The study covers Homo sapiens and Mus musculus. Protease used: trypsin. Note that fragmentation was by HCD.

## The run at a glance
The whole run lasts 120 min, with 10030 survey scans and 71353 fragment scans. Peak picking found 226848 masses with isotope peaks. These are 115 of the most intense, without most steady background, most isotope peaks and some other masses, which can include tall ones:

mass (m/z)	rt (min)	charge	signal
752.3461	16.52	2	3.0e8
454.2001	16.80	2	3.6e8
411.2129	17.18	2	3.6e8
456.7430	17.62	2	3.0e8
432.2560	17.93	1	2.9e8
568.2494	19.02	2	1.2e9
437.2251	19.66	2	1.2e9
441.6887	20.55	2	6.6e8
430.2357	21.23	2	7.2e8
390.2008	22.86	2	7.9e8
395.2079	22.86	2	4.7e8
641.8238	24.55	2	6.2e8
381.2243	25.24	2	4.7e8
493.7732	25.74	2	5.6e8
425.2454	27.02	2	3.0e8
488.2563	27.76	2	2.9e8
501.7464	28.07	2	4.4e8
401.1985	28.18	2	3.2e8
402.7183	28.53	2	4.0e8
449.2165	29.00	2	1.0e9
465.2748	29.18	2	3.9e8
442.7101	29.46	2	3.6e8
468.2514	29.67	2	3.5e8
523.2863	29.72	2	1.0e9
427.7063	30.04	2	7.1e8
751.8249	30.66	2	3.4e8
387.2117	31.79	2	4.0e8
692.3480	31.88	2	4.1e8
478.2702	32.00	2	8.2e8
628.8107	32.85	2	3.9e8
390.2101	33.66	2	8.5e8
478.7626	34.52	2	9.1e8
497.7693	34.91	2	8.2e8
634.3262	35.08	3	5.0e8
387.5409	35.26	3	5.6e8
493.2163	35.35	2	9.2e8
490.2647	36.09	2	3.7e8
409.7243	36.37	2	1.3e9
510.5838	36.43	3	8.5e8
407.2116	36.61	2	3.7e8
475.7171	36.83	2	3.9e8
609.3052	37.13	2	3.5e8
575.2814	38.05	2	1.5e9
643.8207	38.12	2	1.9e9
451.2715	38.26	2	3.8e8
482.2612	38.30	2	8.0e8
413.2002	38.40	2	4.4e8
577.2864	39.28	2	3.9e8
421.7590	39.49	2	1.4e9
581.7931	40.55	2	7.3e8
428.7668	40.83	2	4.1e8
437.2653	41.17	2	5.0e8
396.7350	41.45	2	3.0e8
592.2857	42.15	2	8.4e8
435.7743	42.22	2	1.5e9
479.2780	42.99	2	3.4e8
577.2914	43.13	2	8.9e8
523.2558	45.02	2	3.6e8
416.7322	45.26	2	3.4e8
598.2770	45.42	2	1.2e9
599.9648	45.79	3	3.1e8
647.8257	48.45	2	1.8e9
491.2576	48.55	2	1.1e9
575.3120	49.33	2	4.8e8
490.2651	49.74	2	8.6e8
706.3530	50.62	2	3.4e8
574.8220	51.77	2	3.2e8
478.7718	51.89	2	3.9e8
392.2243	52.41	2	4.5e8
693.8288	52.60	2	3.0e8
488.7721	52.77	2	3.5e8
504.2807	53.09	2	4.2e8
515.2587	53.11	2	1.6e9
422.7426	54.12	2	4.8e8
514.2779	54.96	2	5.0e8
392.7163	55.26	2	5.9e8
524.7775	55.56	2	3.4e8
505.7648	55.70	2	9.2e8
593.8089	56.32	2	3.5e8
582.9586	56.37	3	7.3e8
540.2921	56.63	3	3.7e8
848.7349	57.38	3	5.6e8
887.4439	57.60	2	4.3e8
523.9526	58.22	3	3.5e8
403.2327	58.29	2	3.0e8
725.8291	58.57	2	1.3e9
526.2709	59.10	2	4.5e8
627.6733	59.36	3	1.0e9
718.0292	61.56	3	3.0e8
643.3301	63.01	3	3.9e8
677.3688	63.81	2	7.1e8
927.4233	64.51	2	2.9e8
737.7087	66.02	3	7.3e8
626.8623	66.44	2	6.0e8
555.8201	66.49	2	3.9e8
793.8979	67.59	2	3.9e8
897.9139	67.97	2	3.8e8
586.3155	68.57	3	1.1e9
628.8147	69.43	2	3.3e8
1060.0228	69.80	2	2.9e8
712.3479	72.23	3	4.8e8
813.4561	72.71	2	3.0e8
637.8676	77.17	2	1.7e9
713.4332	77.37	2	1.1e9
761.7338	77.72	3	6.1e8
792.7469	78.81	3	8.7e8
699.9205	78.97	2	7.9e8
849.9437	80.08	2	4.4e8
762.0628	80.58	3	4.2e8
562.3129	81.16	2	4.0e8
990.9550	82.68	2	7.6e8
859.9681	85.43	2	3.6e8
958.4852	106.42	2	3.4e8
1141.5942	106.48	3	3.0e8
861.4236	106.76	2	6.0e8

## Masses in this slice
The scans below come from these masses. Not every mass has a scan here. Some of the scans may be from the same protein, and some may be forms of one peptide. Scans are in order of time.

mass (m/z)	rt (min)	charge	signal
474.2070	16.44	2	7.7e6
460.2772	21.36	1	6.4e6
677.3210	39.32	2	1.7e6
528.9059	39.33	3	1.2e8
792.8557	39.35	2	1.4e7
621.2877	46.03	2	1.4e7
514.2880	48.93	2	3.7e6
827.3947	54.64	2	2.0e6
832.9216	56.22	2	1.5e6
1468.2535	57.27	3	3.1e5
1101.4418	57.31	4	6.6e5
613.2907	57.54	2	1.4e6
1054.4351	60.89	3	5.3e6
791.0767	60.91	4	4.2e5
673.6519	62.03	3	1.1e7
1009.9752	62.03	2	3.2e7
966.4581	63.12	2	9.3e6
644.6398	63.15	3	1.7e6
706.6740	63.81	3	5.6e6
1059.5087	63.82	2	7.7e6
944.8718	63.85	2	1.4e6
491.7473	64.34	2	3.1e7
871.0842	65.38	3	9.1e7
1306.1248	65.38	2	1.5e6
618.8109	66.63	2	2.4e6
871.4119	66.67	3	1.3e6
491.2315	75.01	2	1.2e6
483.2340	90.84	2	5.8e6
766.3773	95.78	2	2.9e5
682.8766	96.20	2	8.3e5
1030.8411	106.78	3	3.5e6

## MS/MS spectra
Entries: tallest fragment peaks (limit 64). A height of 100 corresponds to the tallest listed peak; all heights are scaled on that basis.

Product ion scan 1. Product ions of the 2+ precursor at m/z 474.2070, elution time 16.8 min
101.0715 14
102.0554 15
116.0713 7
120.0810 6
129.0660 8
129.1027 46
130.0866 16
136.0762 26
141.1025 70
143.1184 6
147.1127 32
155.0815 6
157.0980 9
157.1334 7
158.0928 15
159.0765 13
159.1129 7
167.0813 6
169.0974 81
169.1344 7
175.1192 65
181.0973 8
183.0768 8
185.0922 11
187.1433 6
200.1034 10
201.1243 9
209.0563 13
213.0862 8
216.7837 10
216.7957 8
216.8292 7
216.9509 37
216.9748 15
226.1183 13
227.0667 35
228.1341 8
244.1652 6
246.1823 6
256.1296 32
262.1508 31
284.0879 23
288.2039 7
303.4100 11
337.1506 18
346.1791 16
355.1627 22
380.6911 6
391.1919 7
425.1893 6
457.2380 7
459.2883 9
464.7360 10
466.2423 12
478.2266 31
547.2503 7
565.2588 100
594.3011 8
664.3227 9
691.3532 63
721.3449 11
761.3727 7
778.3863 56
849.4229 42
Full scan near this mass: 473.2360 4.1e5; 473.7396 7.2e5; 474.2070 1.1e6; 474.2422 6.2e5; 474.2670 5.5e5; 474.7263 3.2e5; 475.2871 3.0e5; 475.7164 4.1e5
Putative peptide: EN(-17.03)GVSSESR (likely, 75%) / something else (long shot, 25%)
Ion assignments: 102.0554 [a1]; 158.0928 [y1-NH3]; 175.1192 [y1]; 209.0563 [b2-H2O]; 227.0667 [b2]; 262.1508 [y2]; 284.0879 [b3]; 391.1919 [y3]; 478.2266 [y4]; 547.2503 [y5-H2O]; 565.2588 [y5]; 664.3227 [y6]; 721.3449 [y7]

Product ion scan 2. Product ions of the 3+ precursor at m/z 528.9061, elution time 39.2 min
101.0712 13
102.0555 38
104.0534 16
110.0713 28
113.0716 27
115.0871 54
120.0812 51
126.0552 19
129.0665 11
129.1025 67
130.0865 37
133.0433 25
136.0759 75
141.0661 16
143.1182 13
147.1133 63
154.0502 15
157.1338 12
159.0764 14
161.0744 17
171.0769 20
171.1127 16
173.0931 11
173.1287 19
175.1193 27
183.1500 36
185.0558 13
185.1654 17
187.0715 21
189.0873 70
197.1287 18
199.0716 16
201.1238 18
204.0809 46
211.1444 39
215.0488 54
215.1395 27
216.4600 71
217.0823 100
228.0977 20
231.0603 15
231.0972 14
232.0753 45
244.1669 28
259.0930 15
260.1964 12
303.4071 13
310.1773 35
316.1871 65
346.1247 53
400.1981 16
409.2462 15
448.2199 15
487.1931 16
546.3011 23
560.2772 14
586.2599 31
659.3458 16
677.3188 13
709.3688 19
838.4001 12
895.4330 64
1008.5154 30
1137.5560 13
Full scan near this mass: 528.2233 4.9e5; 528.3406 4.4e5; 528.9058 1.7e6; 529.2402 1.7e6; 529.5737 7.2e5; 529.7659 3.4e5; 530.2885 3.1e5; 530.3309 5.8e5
Putative peptide: AC(+57.02)SEELGEYHVYK (near certain, 99%)
Ion assignments: 102.0555 [Imm-E]; 110.0713 [Imm-H]; 129.1025 [y1-H2O]; 130.0865 [y1-NH3]; 133.0433 [Imm-C(cam)]; 136.0759 [Imm-Y]; 147.1133 [y1]; 204.0809 [a2]; 232.0753 [b2]; 310.1773 [y2]; 346.1247 [int(SEE)]; 400.1981 [int(YHV)]; 409.2462 [y3]; 448.2199 [y7^2+]; 487.1931 [int(GEYH)]; 546.3011 [y4]; 560.2772 [y9-H2O^2+]; 677.3188 [y11^2+]; 709.3688 [y5]; 838.4001 [y6]; 895.4330 [y7]; 1008.5154 [y8]; 1137.5560 [y9]

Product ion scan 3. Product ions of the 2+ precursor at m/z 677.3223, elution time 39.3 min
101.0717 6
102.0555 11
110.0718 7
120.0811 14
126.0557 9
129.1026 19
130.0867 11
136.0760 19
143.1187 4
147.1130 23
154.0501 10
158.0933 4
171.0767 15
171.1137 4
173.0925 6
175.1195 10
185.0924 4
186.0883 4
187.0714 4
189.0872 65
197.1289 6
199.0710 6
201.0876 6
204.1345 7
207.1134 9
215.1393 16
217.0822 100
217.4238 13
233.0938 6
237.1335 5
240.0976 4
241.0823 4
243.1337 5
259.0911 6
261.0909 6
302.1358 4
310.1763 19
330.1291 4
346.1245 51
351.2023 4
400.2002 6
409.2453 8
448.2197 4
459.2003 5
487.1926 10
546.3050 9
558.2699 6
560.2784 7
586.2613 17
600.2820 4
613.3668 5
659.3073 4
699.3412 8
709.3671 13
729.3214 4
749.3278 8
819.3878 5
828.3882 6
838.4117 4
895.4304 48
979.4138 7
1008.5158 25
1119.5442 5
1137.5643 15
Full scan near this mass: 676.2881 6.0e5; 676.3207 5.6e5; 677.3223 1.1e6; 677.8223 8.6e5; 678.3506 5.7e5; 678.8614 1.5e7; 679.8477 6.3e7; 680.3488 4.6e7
Relative to scan 2, this peptide measures about 231.07 Da lighter. The two peak together, so the shorter may have broken off the longer in the ion source. Recurring here: that scan's y3, y4, y5, y6, y7, y7^2+, y8 and y9.
Putative peptide: SEELGEYHVYK (near certain, 99%)
Ion assignments: 102.0555 [Imm-E]; 110.0718 [Imm-H]; 129.1026 [y1-H2O]; 130.0867 [y1-NH3]; 136.0760 [Imm-Y]; 143.1187 [int(LG-CO)]; 147.1130 [y1]; 171.1137 [int(LG)]; 187.0714 [int(GE)]; 189.0872 [a2]; 199.0710 [b2-H2O]; 215.1393 [int(EL-CO)]; 217.0822 [b2]; 237.1335 [int(HV)]; 241.0823 [int(EE-H2O)]; 243.1337 [int(EL)]; 259.0911 [int(EE)]; 310.1763 [y2]; 346.1245 [b3]; 400.2002 [int(YHV)]; 409.2453 [y3]; 448.2197 [y7^2+]; 487.1926 [int(GEYH)]; 546.3050 [y4]; 560.2784 [y9-H2O^2+]; 709.3671 [y5]; 838.4117 [y6]; 895.4304 [y7]; 1008.5158 [y8]; 1119.5442 [y9-H2O]; 1137.5643 [y9]

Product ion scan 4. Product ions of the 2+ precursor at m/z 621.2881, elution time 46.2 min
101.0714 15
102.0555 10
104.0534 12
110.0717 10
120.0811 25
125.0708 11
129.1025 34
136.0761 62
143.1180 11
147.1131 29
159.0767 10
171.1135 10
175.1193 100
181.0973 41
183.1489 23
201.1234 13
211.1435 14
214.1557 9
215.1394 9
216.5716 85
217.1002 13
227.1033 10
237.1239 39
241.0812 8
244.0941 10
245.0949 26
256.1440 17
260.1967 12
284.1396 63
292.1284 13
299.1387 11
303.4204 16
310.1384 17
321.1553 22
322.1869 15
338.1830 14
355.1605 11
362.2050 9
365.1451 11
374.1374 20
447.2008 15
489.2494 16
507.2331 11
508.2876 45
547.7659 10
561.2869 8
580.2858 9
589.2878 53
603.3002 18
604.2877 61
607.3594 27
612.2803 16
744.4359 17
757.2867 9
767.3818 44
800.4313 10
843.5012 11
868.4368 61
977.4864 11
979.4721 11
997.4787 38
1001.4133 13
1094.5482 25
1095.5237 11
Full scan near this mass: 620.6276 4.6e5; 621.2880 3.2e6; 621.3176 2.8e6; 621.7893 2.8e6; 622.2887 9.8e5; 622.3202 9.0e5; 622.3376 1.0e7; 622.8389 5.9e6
Putative peptide: M(+15.99)PETC(+57.02)VSVFR (near certain, 99%)
Ion assignments: 102.0555 [Imm-E]; 104.0534 [Imm-M]; 120.0811 [Imm-F]; 175.1193 [y1]; 181.0973 [b2-CH4SO]; 217.1002 [a2]; 245.0949 [b2]; 310.1384 [b3-CH4SO]; 322.1869 [y2]; 374.1374 [b3]; 508.2876 [y4]; 547.7659 [y9^2+]; 589.2878 [parent-CH4SO^2+]; 607.3594 [y5]; 612.2803 [parent-H2O^2+]; 767.3818 [y6]; 868.4368 [y7]; 979.4721 [y8-H2O]; 997.4787 [y8]

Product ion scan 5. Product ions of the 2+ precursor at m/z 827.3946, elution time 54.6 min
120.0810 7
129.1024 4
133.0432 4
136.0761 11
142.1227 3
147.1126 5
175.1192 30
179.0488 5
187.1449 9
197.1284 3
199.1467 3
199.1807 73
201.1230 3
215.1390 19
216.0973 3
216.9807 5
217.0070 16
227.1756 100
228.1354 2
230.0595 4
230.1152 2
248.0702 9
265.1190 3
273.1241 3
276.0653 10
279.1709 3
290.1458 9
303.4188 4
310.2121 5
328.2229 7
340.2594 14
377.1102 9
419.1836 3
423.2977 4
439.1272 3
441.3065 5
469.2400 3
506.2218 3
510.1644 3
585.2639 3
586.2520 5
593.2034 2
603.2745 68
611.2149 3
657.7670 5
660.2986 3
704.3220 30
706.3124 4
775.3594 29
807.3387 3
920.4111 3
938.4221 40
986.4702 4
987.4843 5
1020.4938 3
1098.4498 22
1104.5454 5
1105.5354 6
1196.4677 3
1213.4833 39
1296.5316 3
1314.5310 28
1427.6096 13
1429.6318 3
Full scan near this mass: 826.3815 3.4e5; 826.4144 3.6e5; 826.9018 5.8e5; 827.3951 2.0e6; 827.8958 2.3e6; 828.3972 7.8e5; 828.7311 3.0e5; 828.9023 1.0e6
Putative peptide: LLLTN(+0.98)C(+57.02)YATPSEDR (near certain, 99%)
Ion assignments: 133.0432 [Imm-C(cam)]; 136.0761 [Imm-Y]; 175.1192 [y1]; 187.1449 [int(LT-CO)]; 197.1284 [int(LT-H2O)]; 199.1807 [a2]; 215.1390 [int(LT)]; 227.1756 [b2]; 248.0702 [int(N(+0.98)C(+57.02)-CO)]; 276.0653 [int(N(+0.98)C(+57.02))]; 290.1458 [y2]; 310.2121 [int(LLT-H2O)]; 328.2229 [int(LLT)]; 340.2594 [b3]; 377.1102 [int(TN(+0.98)C(+57.02))]; 423.2977 [b4-H2O]; 439.1272 [int(N(+0.98)C(+57.02)Y)]; 441.3065 [b4]; 506.2218 [y4]; 510.1644 [int(N(+0.98)C(+57.02)YA)]; 585.2639 [y5-H2O]; 586.2520 [y5-NH3]; 603.2745 [y5]; 657.7670 [y11^2+]; 704.3220 [y6]; 775.3594 [y7]; 920.4111 [y8-H2O]; 938.4221 [y8]; 1098.4498 [y9]; 1213.4833 [y10]; 1314.5310 [y11]; 1427.6096 [y12]

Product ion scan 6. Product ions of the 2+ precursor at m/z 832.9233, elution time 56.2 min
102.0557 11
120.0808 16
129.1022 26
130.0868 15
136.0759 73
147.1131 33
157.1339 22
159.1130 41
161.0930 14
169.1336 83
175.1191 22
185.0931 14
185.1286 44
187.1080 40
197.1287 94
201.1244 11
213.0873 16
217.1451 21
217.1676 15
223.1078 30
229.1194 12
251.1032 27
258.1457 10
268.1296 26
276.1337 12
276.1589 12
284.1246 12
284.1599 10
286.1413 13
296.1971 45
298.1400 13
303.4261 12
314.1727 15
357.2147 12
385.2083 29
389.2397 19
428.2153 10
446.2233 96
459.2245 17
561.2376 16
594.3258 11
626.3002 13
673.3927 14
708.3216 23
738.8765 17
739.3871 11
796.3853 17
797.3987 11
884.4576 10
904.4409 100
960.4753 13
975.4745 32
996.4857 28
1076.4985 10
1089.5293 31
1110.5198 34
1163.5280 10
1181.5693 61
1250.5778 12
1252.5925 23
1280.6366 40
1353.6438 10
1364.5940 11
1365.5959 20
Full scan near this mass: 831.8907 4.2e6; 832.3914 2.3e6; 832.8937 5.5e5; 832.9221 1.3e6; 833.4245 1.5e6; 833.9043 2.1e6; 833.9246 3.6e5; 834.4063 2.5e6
Putative peptide: TSPVVANYC(+57.02)GNILEK (near certain, 99%)
Ion assignments: 102.0557 [Imm-E]; 129.1022 [y1-H2O]; 130.0868 [y1-NH3]; 136.0759 [Imm-Y]; 147.1131 [y1]; 161.0930 [a2]; 258.1457 [a3]; 268.1296 [b3-H2O]; 276.1589 [y2]; 284.1599 [int(SPV)]; 286.1413 [b3]; 296.1971 [int(PVV)]; 357.2147 [a4]; 385.2083 [b4]; 389.2397 [y3]; 673.3927 [y6]; 738.8765 [y13^2+]; 996.4857 [y8]; 1110.5198 [y9]; 1163.5280 [b11]; 1181.5693 [y10]; 1280.6366 [y11]

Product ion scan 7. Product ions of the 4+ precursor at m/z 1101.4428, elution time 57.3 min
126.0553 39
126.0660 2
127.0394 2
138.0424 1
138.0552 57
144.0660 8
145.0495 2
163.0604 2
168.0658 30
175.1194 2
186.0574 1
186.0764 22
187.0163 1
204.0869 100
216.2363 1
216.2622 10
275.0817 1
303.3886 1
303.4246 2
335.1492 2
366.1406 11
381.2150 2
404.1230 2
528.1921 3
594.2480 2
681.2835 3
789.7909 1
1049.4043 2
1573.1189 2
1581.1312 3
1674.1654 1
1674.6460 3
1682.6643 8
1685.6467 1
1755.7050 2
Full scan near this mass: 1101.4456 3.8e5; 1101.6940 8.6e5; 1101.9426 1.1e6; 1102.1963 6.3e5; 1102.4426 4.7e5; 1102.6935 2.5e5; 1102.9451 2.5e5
Putative peptide: NC(+57.02)EITC(+57.02)RPEEEC(+57.02)VFQNNN(+1241.45)WSC(+57.02)VC(+57.02)R (very likely, 90%)
Ion assignments: 138.0552 [HexNAc fragment oxonium]; 144.0660 [HexNAc fragment oxonium]; 168.0658 [HexNAc-2H2O oxonium]; 175.1194 [y1]; 186.0764 [HexNAc-H2O oxonium]; 204.0869 [HexNAc oxonium]; 275.0817 [b2]; 335.1492 [y2]; 366.1406 [HexHexNAc oxonium]; 404.1230 [b3]; 528.1921 [Hex2HexNAc oxonium]; 594.2480 [y4]; 681.2835 [y5]; 789.7909 [b12^2+]; 1581.1312 [Y0^2+]; 1682.6643 [Y1^2+]; 1755.7050 [Y1+Fuc^2+]

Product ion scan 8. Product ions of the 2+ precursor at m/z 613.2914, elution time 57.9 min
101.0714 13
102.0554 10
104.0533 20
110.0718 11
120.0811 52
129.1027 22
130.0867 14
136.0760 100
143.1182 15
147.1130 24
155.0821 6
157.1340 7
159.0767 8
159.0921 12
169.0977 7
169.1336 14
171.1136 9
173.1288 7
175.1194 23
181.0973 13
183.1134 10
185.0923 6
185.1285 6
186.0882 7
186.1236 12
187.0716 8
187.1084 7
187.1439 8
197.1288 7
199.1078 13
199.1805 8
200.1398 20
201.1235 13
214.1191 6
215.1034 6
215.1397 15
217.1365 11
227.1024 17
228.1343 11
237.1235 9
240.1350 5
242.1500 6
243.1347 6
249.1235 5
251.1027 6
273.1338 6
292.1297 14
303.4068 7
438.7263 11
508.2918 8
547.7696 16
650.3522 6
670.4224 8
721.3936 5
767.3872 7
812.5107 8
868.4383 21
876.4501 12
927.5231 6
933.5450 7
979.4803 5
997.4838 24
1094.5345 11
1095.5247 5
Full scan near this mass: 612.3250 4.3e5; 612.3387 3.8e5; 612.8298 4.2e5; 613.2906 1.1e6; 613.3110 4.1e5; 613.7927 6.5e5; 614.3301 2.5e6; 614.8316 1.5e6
Against scan 4, the neutral mass is about 15.99 Da lighter. Recurring here: scan 4's y1, y4, y6, y7, y8 and y9^2+.
Putative peptide: MPETC(+57.02)VSVFR (near certain, 99%)
Ion assignments: 102.0554 [Imm-E]; 104.0533 [Imm-M]; 120.0811 [Imm-F]; 175.1194 [y1]; 508.2918 [y4]; 547.7696 [y9^2+]; 767.3872 [y6]; 868.4383 [y7]; 979.4803 [y8-H2O]; 997.4838 [y8]; 1094.5345 [y9]

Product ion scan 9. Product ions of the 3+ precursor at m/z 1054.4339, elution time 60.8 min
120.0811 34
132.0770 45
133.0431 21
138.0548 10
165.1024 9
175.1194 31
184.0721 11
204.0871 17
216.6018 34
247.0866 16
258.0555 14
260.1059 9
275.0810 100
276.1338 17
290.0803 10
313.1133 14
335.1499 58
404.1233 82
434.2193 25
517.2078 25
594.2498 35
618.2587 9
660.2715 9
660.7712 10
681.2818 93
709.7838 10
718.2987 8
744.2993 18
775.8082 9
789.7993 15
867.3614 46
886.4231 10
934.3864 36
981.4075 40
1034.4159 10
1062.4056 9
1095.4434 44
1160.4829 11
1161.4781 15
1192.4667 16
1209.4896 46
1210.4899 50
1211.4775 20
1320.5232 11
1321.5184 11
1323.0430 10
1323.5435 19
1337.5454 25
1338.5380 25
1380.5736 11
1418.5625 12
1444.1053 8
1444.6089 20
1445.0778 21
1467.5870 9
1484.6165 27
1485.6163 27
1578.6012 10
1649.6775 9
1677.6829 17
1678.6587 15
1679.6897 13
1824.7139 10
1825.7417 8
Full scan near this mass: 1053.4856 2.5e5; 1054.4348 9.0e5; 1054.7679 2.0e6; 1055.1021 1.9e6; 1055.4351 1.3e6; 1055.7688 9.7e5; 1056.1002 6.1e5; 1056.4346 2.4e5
Putative peptide: NC(+57.02)EITC(+57.02)RPEEEC(+57.02)VFQNNNWSC(+57.02)VC(+57.02)R (near certain, 99%)
Ion assignments: 120.0811 [Imm-F]; 133.0431 [Imm-C(cam)]; 175.1194 [y1]; 247.0866 [a2]; 258.0555 [b2-NH3]; 260.1059 [int(C(+57.02)V)]; 275.0810 [b2]; 276.1338 [int(FQ)]; 290.0803 [int(C(+57.02)E)]; 335.1499 [y2]; 404.1233 [b3]; 434.2193 [y3]; 517.2078 [b4]; 594.2498 [y4]; 618.2587 [b5]; 660.2715 [y10-H2O^2+]; 660.7712 [y10-NH3^2+]; 681.2818 [y5]; 709.7838 [b11^2+]; 789.7993 [b12^2+]; 867.3614 [y6]; 934.3864 [b7]; 981.4075 [y7]; 1095.4434 [y8]; 1160.4829 [b9]; 1161.4781 [b9 isotope]; 1192.4667 [y9-NH3]; 1209.4896 [y9]; 1210.4899 [y9 isotope]; 1320.5232 [y10-NH3]; 1321.5184 [y10-NH3 isotope]; 1323.0430 [y20^2+]; 1323.5435 [y20^2+ isotope]; 1337.5454 [y10]; 1338.5380 [y10 isotope]; 1418.5625 [b11]; 1444.1053 [y22^2+]; 1444.6089 [y22^2+ isotope]; 1467.5870 [y11-NH3]; 1484.6165 [y11]; 1485.6163 [y11 isotope]; 1578.6012 [b12]

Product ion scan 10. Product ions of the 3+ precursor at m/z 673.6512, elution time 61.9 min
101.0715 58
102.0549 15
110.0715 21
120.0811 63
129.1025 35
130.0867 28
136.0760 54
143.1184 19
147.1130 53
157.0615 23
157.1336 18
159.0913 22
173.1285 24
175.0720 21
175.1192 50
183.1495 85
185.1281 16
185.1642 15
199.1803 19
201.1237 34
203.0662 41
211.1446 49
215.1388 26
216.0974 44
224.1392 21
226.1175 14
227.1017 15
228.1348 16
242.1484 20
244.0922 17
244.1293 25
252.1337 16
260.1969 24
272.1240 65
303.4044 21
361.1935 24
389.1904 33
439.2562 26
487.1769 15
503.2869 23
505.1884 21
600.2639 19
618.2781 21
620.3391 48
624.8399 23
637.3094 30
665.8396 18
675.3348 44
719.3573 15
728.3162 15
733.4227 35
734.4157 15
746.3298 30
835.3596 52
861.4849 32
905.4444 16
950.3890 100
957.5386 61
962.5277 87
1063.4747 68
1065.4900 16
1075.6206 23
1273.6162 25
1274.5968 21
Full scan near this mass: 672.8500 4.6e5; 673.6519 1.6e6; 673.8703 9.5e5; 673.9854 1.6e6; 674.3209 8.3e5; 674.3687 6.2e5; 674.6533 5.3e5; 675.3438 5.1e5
Putative peptide: SDSQSLQPLLDC(+57.02)GDNEIK (near certain, 99%)
Ion assignments: 101.0715 [Imm-Q]; 102.0549 [Imm-E]; 129.1025 [y1-H2O]; 130.0867 [y1-NH3]; 147.1130 [y1]; 175.0720 [a2]; 203.0662 [b2]; 260.1969 [y2]; 439.2562 [int(PLLD)]; 487.1769 [b5-H2O]; 503.2869 [y4]; 505.1884 [b5]; 600.2639 [b6-H2O]; 618.2781 [b6]; 637.3094 [y11^2+]; 675.3348 [y6]; 728.3162 [b7-H2O]; 746.3298 [b7]; 835.3596 [y7]; 950.3890 [y8]; 1063.4747 [y9]; 1273.6162 [y11]

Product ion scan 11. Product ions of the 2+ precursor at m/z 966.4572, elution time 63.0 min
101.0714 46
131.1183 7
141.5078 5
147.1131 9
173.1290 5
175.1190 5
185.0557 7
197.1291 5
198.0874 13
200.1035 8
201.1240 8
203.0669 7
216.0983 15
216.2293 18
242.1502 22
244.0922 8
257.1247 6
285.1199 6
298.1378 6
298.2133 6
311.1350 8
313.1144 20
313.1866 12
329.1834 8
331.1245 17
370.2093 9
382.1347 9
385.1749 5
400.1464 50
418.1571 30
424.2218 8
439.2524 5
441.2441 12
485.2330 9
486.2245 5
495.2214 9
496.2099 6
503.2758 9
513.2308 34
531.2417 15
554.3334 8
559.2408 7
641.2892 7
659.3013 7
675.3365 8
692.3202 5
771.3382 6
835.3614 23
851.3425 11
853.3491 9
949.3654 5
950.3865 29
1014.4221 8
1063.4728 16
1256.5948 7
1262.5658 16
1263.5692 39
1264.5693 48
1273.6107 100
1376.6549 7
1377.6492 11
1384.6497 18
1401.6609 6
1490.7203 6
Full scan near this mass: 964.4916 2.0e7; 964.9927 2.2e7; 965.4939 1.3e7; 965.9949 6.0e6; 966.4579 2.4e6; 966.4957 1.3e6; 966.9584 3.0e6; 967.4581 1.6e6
Compared with scan 10, the neutral mass is about 87.03 Da lighter. The peaks in common include scan 10's y1, y4, y6, y7, y8, y9 and y11. Moved by the same mass: that scan's b5 to 418.1571 (b4 here), b6 to 531.2417 (b5 here), b7 to 659.3013 (b6 here).
Putative peptide: DSQSLQPLLDC(+57.02)GDNEIK (near certain, 99%)
Ion assignments: 101.0714 [Imm-Q]; 147.1131 [y1]; 173.1290 [int(SL-CO)]; 185.0557 [b2-H2O]; 198.0874 [int(SQ-H2O)]; 201.1240 [int(SL)]; 203.0669 [b2]; 216.0983 [int(SQ)]; 242.1502 [int(LQ)]; 244.0922 [int(NE)]; 313.1144 [b3-H2O]; 329.1834 [int(QSL)]; 331.1245 [b3]; 400.1464 [b4-H2O]; 418.1571 [b4]; 439.2524 [int(PLLD)]; 503.2758 [y4]; 513.2308 [b5-H2O]; 531.2417 [b5]; 641.2892 [b6-H2O]; 659.3013 [b6]; 675.3365 [y6]; 835.3614 [y7]; 950.3865 [y8]; 1063.4728 [y9]; 1256.5948 [y11-NH3]; 1273.6107 [y11]; 1384.6497 [y12-NH3]; 1401.6609 [y12]

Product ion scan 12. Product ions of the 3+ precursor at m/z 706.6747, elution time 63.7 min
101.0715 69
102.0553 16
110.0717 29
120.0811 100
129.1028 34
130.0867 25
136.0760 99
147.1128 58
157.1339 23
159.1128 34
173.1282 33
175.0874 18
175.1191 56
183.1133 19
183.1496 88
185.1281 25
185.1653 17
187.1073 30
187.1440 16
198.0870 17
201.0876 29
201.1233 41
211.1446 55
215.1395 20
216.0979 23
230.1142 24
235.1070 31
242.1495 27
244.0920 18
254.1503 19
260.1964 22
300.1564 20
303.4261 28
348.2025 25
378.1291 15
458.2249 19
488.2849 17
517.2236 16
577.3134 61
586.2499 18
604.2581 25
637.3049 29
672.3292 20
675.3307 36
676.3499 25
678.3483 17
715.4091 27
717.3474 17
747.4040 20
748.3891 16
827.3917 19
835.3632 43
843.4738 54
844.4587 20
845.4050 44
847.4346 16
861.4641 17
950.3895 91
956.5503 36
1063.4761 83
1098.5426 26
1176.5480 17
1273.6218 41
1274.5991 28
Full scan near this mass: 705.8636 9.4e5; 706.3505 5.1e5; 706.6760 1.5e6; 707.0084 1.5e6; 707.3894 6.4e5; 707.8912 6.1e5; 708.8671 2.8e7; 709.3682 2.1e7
Compared with scan 10, the neutral mass is about 99.07 Da heavier. Shared peaks include scan 10's y1, y2, y6, y7, y8, y9, y11 and y11^2+. Shifted by that mass: that scan's b5 to 604.2581 (b6 here), b6 to 717.3474 (b7 here), b7 to 845.4050 (b8 here).
Putative peptide: VSDSQSLQPLLDC(+57.02)GDNEIK (near certain, 99%)
Ion assignments: 101.0715 [Imm-Q]; 102.0553 [Imm-E]; 129.1028 [y1-H2O]; 130.0867 [y1-NH3]; 147.1128 [y1]; 159.1128 [a2]; 187.1073 [b2]; 260.1964 [y2]; 517.2236 [b5]; 586.2499 [b6-H2O]; 604.2581 [b6]; 637.3049 [y11^2+]; 675.3307 [y6]; 717.3474 [b7]; 827.3917 [b8-H2O]; 835.3632 [y7]; 845.4050 [b8]; 950.3895 [y8]; 1063.4761 [y9]; 1176.5480 [y10]; 1273.6218 [y11]

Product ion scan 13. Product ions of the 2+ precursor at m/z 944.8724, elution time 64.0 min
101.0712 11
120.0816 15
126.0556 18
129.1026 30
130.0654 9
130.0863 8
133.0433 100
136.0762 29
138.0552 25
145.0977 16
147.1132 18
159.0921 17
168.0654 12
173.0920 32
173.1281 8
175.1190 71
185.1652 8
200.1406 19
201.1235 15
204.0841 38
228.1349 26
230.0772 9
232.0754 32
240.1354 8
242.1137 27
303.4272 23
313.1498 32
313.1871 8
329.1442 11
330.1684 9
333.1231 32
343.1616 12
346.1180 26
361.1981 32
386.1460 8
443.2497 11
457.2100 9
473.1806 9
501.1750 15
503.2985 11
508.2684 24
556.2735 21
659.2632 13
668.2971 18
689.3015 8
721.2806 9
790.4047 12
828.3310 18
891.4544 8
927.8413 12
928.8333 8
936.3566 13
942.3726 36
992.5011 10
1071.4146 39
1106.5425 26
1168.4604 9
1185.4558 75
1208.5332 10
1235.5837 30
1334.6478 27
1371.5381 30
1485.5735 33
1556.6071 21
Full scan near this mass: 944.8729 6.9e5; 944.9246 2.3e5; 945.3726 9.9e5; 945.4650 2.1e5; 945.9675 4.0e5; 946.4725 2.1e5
Putative peptide: TAC(+57.02)ANWNENC(+57.02)C(+57.02)FWR (near certain, 99%)
Ion assignments: 120.0816 [Imm-F]; 133.0433 [Imm-C(cam)]; 145.0977 [a2]; 159.0921 [Imm-W]; 173.0920 [b2]; 175.1190 [y1]; 232.0754 [int(AC(+57.02))]; 333.1231 [b3]; 346.1180 [int(C(+57.02)AN)]; 361.1981 [y2]; 386.1460 [b4-H2O]; 501.1750 [b5-NH3]; 508.2684 [y3]; 668.2971 [y4]; 828.3310 [y5]; 936.3566 [parent-NH3^2+]; 942.3726 [y6]; 1071.4146 [y7]; 1185.4558 [y8]; 1371.5381 [y9]; 1485.5735 [y10]; 1556.6071 [y11]

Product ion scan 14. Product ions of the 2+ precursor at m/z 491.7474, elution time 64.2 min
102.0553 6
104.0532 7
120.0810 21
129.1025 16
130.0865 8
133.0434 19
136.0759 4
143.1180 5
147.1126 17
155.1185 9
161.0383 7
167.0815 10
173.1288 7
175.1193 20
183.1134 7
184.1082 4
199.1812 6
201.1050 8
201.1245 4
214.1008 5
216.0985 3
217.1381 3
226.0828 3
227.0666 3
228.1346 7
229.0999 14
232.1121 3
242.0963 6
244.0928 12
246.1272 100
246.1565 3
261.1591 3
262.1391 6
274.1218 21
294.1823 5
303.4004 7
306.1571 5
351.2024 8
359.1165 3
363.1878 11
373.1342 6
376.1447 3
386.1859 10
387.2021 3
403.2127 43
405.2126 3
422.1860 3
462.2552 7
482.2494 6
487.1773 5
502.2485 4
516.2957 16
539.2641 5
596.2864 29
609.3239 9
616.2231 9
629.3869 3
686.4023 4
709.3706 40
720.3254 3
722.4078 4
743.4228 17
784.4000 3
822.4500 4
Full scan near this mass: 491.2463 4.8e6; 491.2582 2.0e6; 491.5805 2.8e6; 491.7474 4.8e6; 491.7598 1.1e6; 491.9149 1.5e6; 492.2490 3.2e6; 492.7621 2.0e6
Putative peptide: C(+57.02)LLGGMGFK (near certain, 99%)
Ion assignments: 104.0532 [Imm-M]; 120.0810 [Imm-F]; 129.1025 [y1-H2O]; 130.0865 [y1-NH3]; 133.0434 [a1]; 147.1126 [y1]; 228.1346 [int(LGG)]; 246.1272 [a2]; 274.1218 [b2]; 294.1823 [y2]; 351.2024 [y3]; 387.2021 [b3]; 403.2127 [y8-NH3^2+]; 539.2641 [y5]; 596.2864 [y6]; 709.3706 [y7]; 822.4500 [y8]
Probable co-eluting peptide: NEDQEIGGIIPMR (3+), giving 175.1193 [y1]; 244.0928 [b2]; 306.1571 [y2]; 359.1165 [b3]; 487.1773 [b4]; 516.2957 [y4]; 616.2231 [b5]; 686.4023 [y6]; 743.4228 [y7]

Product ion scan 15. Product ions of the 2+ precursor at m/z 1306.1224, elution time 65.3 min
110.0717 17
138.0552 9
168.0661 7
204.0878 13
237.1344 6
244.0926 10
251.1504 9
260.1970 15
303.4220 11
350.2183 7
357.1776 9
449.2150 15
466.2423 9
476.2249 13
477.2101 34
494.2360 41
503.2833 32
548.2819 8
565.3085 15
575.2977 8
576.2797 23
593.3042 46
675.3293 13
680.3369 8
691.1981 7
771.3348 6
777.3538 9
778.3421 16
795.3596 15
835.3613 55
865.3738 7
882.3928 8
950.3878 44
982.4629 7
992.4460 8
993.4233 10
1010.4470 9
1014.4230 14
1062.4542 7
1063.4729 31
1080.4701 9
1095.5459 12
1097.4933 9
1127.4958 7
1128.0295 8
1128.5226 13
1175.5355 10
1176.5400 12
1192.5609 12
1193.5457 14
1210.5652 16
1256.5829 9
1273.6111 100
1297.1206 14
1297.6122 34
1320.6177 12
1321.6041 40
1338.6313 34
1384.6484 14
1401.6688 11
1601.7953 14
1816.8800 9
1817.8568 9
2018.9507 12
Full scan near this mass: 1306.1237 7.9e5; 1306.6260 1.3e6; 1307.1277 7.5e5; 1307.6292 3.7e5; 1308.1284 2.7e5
Compared with scan 12, the neutral mass is about 493.23 Da heavier. The peaks in common include that scan's y2, y6, y7, y8, y9 and y11. Shifted by that mass: scan 12's b2 to 680.3369 (b6 here), b5 to 1010.4470 (b9 here), b6 to 1097.4933 (b10 here), b7 to 1210.5652 (b11 here), b8 to 1338.6313 (b12 here).
Putative peptide: QDLHVSDSQSLQPLLDC(+57.02)GDNEIK (near certain, 99%)
Ion assignments: 110.0717 [Imm-H]; 237.1344 [int(HV)]; 244.0926 [b2]; 251.1504 [int(LH)]; 260.1970 [y2]; 350.2183 [int(LHV)]; 357.1776 [b3]; 466.2423 [a4]; 476.2249 [b4-H2O]; 477.2101 [b4-NH3]; 494.2360 [b4]; 503.2833 [y4]; 565.3085 [a5]; 575.2977 [b5-H2O]; 576.2797 [b5-NH3]; 593.3042 [b5]; 675.3293 [y6]; 680.3369 [b6]; 777.3538 [b7-H2O]; 778.3421 [b7-NH3]; 795.3596 [b7]; 835.3613 [y7]; 865.3738 [b8-NH3]; 882.3928 [b8]; 950.3878 [y8]; 982.4629 [a9]; 992.4460 [b9-H2O]; 993.4233 [b9-NH3]; 1010.4470 [b9]; 1063.4729 [y9]; 1080.4701 [b10-NH3]; 1097.4933 [b10]; 1128.0295 [y20^2+]; 1128.5226 [y20^2+ isotope]; 1192.5609 [b11-H2O]; 1193.5457 [b11-NH3]; 1210.5652 [b11]; 1256.5829 [y11-NH3]; 1273.6111 [y11]; 1297.1206 [parent-H2O^2+]; 1297.6122 [parent-NH3^2+]; 1320.6177 [b12-H2O]; 1321.6041 [b12-NH3]; 1338.6313 [b12]; 1384.6484 [y12-NH3]; 1401.6688 [y12]; 1601.7953 [y14]; 1816.8800 [y16]; 2018.9507 [y18]

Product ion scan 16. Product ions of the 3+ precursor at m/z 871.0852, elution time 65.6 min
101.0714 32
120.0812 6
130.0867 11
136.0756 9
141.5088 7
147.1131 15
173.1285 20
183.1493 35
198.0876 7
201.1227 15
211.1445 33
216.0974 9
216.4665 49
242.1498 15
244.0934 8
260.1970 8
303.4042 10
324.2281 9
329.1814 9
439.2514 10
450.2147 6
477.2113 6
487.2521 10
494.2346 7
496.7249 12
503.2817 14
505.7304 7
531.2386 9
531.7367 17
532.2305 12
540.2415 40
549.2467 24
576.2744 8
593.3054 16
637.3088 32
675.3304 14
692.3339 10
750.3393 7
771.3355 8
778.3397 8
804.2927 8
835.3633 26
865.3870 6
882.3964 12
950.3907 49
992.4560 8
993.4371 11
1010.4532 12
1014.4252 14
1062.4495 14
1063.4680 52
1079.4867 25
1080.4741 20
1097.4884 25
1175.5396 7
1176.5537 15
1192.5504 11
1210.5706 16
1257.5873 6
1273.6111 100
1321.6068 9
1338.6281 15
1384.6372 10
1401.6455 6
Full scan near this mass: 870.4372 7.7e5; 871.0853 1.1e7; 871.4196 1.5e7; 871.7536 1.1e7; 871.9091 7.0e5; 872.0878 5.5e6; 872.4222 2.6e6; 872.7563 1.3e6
The same neutral mass as scan 15, in a different charge state and at about the same time. Recurring here: scan 15's b12, y2, y4, y6, y7, y8, y9 and y11.
Putative peptide: QDLHVSDSQSLQPLLDC(+57.02)GDNEIK (near certain, 99%)
Ion assignments: 101.0714 [a1]; 130.0867 [y1-NH3]; 147.1131 [y1]; 173.1285 [int(SL-CO)]; 183.1493 [int(PL-CO)]; 201.1227 [int(SL)]; 211.1445 [int(PL)]; 216.0974 [a2]; 242.1498 [int(LQ)]; 244.0934 [b2]; 260.1970 [y2]; 324.2281 [int(PLL)]; 329.1814 [a3]; 477.2113 [b4-NH3]; 494.2346 [b4]; 496.7249 [b9-H2O^2+]; 503.2817 [y4]; 505.7304 [b9^2+]; 540.2415 [b10-H2O^2+]; 549.2467 [b10^2+]; 576.2744 [b5-NH3]; 593.3054 [b5]; 637.3088 [y11^2+]; 675.3304 [y6]; 692.3339 [y12-H2O^2+]; 778.3397 [b7-NH3]; 835.3633 [y7]; 882.3964 [b8]; 950.3907 [y8]; 993.4371 [b9-NH3]; 1010.4532 [b9]; 1063.4680 [y9]; 1079.4867 [b10-H2O]; 1097.4884 [b10]; 1176.5537 [y10]; 1192.5504 [b11-H2O]; 1210.5706 [b11]; 1273.6111 [y11]; 1321.6068 [b12-NH3]; 1338.6281 [b12]; 1384.6372 [y12-NH3]

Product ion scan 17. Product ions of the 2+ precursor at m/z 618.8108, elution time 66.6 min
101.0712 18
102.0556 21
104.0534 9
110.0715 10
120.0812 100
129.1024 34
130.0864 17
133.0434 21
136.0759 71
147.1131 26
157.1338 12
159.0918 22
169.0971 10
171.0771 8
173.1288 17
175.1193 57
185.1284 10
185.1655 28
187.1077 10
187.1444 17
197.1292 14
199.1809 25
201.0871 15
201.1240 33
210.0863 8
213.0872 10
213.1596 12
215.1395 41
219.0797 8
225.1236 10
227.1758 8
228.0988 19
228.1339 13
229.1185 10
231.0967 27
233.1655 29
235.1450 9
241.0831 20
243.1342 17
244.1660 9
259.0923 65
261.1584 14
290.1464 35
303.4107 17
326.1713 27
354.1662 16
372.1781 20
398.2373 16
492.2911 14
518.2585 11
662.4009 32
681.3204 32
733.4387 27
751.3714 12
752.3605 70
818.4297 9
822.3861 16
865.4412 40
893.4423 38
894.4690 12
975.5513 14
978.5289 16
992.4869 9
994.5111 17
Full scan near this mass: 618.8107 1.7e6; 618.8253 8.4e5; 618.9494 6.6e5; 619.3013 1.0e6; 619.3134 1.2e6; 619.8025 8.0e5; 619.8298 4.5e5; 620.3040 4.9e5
Putative peptide: EEIIAYLN(+0.98)DR (near certain, 99%)
Ion assignments: 102.0556 [a1]; 136.0759 [Imm-Y]; 175.1193 [y1]; 231.0967 [a2]; 241.0831 [b2-H2O]; 259.0923 [b2]; 290.1464 [y2]; 354.1662 [b3-H2O]; 372.1781 [b3]; 518.2585 [y4]; 681.3204 [y5]; 752.3605 [y6]; 865.4412 [y7]; 978.5289 [y8]

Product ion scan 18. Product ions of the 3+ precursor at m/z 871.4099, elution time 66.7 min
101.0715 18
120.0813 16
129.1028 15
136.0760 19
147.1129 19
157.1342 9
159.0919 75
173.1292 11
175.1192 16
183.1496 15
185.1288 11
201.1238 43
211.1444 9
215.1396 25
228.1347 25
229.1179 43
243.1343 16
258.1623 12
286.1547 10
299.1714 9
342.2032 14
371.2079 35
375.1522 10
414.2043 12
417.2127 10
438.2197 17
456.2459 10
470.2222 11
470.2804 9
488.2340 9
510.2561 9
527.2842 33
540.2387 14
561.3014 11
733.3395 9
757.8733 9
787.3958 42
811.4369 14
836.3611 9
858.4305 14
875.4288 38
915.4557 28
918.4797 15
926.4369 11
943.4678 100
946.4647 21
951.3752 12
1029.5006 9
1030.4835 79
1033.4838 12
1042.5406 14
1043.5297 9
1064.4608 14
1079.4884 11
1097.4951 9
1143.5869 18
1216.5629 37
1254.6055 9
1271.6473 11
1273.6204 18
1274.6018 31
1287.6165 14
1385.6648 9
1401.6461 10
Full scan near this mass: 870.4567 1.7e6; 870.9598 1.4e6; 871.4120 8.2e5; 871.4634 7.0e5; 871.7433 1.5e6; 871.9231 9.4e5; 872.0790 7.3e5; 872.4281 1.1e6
Against scan 16, the neutral mass is about 0.97 Da heavier. Shared peaks include scan 16's b10 and y1. Moved by the same mass: that scan's y8 to 951.3752, y9 to 1064.4608, y11 to 1274.6018.
Putative peptide: QDLHVSDSQSLQPLLDC(+57.02)GDN(+0.98)EIK (likely, 75%) / something else (long shot, 25%)
Ion assignments: 101.0715 [a1]; 129.1028 [y1-H2O]; 147.1129 [y1]; 540.2387 [b10-H2O^2+]; 836.3611 [y7]; 951.3752 [y8]; 1064.4608 [y9]; 1079.4884 [b10-H2O]; 1097.4951 [b10]; 1274.6018 [y11]

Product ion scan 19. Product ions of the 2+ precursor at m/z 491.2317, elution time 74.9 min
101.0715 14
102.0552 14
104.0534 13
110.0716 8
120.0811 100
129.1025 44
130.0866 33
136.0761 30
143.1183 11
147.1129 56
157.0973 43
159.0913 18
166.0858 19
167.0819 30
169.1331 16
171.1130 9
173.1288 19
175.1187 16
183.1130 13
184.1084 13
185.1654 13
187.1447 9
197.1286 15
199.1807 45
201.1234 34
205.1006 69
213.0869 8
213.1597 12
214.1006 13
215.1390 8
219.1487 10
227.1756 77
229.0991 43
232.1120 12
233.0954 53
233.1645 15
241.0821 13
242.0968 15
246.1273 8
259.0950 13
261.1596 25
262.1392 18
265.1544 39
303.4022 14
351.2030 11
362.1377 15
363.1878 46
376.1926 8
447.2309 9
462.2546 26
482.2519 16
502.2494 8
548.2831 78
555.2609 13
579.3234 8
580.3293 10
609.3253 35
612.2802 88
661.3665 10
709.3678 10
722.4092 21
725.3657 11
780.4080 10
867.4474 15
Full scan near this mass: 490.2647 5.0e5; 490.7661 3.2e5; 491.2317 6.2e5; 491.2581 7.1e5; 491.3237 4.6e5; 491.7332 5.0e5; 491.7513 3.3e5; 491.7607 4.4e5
Putative peptide: C(+39.99)LLGGM(+15.99)GFK (likely, 75%) / something else (long shot, 25%)
Ion assignments: 104.0534 [Imm-M]; 120.0811 [Imm-F]; 129.1025 [y1-H2O]; 130.0866 [y1-NH3]; 147.1129 [y1]; 229.0991 [a2]; 351.2030 [y3]; 363.1878 [y7^2+]; 548.2831 [y6-CH4SO]; 555.2609 [y5]; 612.2802 [y6]; 661.3665 [y7-CH4SO]; 725.3657 [y7]

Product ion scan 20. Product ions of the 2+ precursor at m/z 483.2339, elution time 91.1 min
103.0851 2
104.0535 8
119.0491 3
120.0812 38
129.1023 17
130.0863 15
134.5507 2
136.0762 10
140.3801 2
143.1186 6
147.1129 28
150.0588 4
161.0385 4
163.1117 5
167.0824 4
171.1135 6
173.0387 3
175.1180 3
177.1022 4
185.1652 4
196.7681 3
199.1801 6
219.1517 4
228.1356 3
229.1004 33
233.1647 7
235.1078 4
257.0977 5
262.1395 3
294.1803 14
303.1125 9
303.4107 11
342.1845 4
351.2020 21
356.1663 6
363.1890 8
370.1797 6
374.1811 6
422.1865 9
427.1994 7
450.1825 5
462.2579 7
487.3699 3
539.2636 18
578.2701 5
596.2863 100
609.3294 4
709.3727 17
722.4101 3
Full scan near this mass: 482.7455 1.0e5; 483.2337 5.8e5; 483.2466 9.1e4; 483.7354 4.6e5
Against scan 14, this peptide measures about 17.03 Da lighter. Recurring here: scan 14's y1, y2, y3, y5, y6 and y7. Shifted by that mass: scan 14's b2 to 257.0977, b3 to 370.1797.
Putative peptide: C(+39.99)LLGGMGFK (likely, 75%) / something else (long shot, 25%)
Ion assignments: 104.0535 [Imm-M]; 120.0812 [Imm-F]; 129.1023 [y1-H2O]; 130.0863 [y1-NH3]; 143.1186 [int(LG-CO)]; 147.1129 [y1]; 171.1135 [int(LG)]; 228.1356 [int(LGG)]; 229.1004 [a2]; 257.0977 [b2]; 294.1803 [y2]; 303.1125 [int(GGMG)]; 342.1845 [a3]; 351.2020 [y3]; 370.1797 [b3]; 427.1994 [b4]; 539.2636 [y5]; 596.2863 [y6]; 709.3727 [y7]

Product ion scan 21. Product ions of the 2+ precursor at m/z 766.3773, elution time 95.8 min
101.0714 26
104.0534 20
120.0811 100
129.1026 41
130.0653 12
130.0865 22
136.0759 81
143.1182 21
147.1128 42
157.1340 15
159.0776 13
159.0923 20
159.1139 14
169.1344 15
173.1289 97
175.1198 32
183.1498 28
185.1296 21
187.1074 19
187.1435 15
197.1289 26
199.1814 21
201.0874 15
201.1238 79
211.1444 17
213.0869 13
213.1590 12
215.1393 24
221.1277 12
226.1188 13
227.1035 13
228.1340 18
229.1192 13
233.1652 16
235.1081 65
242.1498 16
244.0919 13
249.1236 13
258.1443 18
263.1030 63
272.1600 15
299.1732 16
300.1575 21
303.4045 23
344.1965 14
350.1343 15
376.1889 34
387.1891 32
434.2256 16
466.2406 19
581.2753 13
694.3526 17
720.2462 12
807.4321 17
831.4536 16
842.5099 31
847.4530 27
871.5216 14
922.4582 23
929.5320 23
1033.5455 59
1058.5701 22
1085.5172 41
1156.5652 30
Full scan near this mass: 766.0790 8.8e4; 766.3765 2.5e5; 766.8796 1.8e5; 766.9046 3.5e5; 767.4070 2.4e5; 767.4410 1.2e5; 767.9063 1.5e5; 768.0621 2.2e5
Putative peptide: DFLAYDILDQYR (near certain, 99%)
Ion assignments: 101.0714 [Imm-Q]; 120.0811 [Imm-F]; 136.0759 [Imm-Y]; 175.1198 [y1]; 235.1081 [a2]; 263.1030 [b2]; 350.1343 [int(AYD)]; 376.1889 [b3]; 466.2406 [y3]; 581.2753 [y4]; 694.3526 [y5]; 807.4321 [y6]; 922.4582 [y7]; 1085.5172 [y8]; 1156.5652 [y9]

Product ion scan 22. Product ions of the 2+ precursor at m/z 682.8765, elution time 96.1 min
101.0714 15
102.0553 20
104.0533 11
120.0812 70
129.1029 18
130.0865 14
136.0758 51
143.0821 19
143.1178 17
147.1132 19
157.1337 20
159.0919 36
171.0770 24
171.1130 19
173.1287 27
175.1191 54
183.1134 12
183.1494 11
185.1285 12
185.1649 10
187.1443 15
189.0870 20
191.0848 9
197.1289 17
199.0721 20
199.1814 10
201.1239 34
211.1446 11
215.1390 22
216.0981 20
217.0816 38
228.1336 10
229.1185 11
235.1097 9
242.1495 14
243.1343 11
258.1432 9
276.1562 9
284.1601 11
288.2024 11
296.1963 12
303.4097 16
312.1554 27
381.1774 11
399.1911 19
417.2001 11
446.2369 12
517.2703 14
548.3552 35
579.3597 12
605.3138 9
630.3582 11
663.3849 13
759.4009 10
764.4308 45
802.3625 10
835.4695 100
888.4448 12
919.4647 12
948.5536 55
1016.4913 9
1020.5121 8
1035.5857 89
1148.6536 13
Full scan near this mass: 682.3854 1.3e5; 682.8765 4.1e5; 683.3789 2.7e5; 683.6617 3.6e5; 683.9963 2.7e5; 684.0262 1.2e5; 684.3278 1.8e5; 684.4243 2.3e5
Putative peptide: N(+0.98)TLSLATDFIIR (very likely, 95%)
Ion assignments: 120.0812 [Imm-F]; 157.1337 [int(LA-CO)]; 173.1287 [int(LS-CO)]; 175.1191 [y1]; 183.1134 [int(LS-H2O)]; 185.1285 [int(LA)]; 187.1443 [int(TL-CO)]; 189.0870 [a2]; 197.1289 [int(TL-H2O)]; 199.0721 [b2-H2O]; 201.1239 [int(LS)]; 215.1390 [int(TL)]; 217.0816 [b2]; 288.2024 [y2]; 312.1554 [b3-H2O]; 399.1911 [b4-H2O]; 417.2001 [b4]; 548.3552 [y4]; 663.3849 [y5]; 764.4308 [y6]; 835.4695 [y7]; 948.5536 [y8]; 1035.5857 [y9]

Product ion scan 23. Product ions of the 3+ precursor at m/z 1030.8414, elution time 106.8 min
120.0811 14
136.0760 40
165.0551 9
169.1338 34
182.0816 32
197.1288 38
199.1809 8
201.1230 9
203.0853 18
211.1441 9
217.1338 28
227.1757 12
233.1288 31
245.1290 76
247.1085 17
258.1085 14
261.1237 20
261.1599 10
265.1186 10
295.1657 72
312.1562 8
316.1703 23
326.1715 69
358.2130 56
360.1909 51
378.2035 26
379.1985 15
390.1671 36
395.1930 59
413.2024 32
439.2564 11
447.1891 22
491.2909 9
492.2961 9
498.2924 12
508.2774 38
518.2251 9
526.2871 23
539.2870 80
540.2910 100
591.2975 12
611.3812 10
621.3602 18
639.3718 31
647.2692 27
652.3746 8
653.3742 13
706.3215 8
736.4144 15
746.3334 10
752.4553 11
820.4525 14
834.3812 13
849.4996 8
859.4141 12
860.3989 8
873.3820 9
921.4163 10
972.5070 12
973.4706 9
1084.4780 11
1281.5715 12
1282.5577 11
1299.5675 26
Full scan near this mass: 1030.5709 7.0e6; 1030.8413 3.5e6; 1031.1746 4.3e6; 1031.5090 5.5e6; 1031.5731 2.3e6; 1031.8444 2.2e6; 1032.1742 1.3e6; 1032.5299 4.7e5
Putative peptide: MALFQDQSYTNPYEGAEVLLPVESILY (very likely, 90%)
Ion assignments: 120.0811 [Imm-F]; 136.0760 [Imm-Y]; 182.0816 [y1]; 203.0853 [b2]; 258.1085 [int(EGA)]; 295.1657 [y2]; 316.1703 [b3]; 326.1715 [int(PVE)]; 390.1671 [int(PYE)]; 413.2024 [int(PVES)]; 439.2564 [int(LPVE)]; 447.1891 [int(PYEG)]; 518.2251 [int(PYEGA)]; 526.2871 [int(PVESI)]; 591.2975 [b5]; 639.3718 [int(PVESIL)]; 647.2692 [int(PYEGAE)]; 706.3215 [b6]; 820.4525 [y7]; 834.3812 [b7]; 921.4163 [b8]; 1084.4780 [b9]; 1299.5675 [b11]

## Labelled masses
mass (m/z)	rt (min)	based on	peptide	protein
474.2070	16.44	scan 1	EN(-17.03)GVSSESR (uncertain)	Gp2, if the peptide is right
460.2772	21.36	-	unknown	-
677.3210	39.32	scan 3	SEELGEYHVYK	Gp2
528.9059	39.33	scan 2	AC(+57.02)SEELGEYHVYK	Gp2
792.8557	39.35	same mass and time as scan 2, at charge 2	AC(+57.02)SEELGEYHVYK	Gp2
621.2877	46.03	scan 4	M(+15.99)PETC(+57.02)VSVFR	Gp2
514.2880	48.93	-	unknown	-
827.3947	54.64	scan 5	LLLTN(+0.98)C(+57.02)YATPSEDR	Gp2
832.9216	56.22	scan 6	TSPVVANYC(+57.02)GNILEK	Gp2
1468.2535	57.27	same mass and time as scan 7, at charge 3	NC(+57.02)EITC(+57.02)RPEEEC(+57.02)VFQNNN(+1241.45)WSC(+57.02)VC(+57.02)R	Gp2
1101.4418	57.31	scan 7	NC(+57.02)EITC(+57.02)RPEEEC(+57.02)VFQNNN(+1241.45)WSC(+57.02)VC(+57.02)R	Gp2
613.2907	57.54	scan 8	MPETC(+57.02)VSVFR	Gp2
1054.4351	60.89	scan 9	NC(+57.02)EITC(+57.02)RPEEEC(+57.02)VFQNNNWSC(+57.02)VC(+57.02)R	Gp2
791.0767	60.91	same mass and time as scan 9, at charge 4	NC(+57.02)EITC(+57.02)RPEEEC(+57.02)VFQNNNWSC(+57.02)VC(+57.02)R	Gp2
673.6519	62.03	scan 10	SDSQSLQPLLDC(+57.02)GDNEIK	Gp2
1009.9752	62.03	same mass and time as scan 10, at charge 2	SDSQSLQPLLDC(+57.02)GDNEIK	Gp2
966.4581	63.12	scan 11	DSQSLQPLLDC(+57.02)GDNEIK	Gp2
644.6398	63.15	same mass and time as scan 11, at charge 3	DSQSLQPLLDC(+57.02)GDNEIK	Gp2
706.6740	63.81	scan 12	VSDSQSLQPLLDC(+57.02)GDNEIK	Gp2
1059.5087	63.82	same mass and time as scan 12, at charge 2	VSDSQSLQPLLDC(+57.02)GDNEIK	Gp2
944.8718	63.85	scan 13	TAC(+57.02)ANWNENC(+57.02)C(+57.02)FWR	Gp2
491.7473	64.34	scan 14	C(+57.02)LLGGMGFK	Gp2
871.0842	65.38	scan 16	QDLHVSDSQSLQPLLDC(+57.02)GDNEIK	Gp2
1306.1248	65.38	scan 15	QDLHVSDSQSLQPLLDC(+57.02)GDNEIK	Gp2
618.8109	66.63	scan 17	EEIIAYLN(+0.98)DR	Gp2
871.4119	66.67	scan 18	QDLHVSDSQSLQPLLDC(+57.02)GDN(+0.98)EIK (uncertain)	Gp2, if the peptide is right
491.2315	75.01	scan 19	C(+39.99)LLGGM(+15.99)GFK (uncertain)	Gp2, if the peptide is right
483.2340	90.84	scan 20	C(+39.99)LLGGMGFK (uncertain)	Gp2, if the peptide is right
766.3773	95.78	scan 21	DFLAYDILDQYR	Gstm1 (or a close relative)
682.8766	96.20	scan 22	N(+0.98)TLSLATDFIIR	Gp2
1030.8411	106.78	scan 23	MALFQDQSYTNPYEGAEVLLPVESILY	Gp2

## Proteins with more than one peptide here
- Scans 2, 3, 4, 5, 6, 7, 8, 9, 10, 11, 12, 13, 14, 15, 16, 17, 22 and 23: 15 peptides of Pancreatic secretory granule membrane major glycoprotein GP2 (Gp2, Q9D733, Mus musculus). These scans cover residues 97-106, 130-143, 150-162, 183-229, 235-253, 270-284, 293-304, 349-375 and 390-403 of its 531 residues. Scans 1, 18, 19 and 20 may belong here too.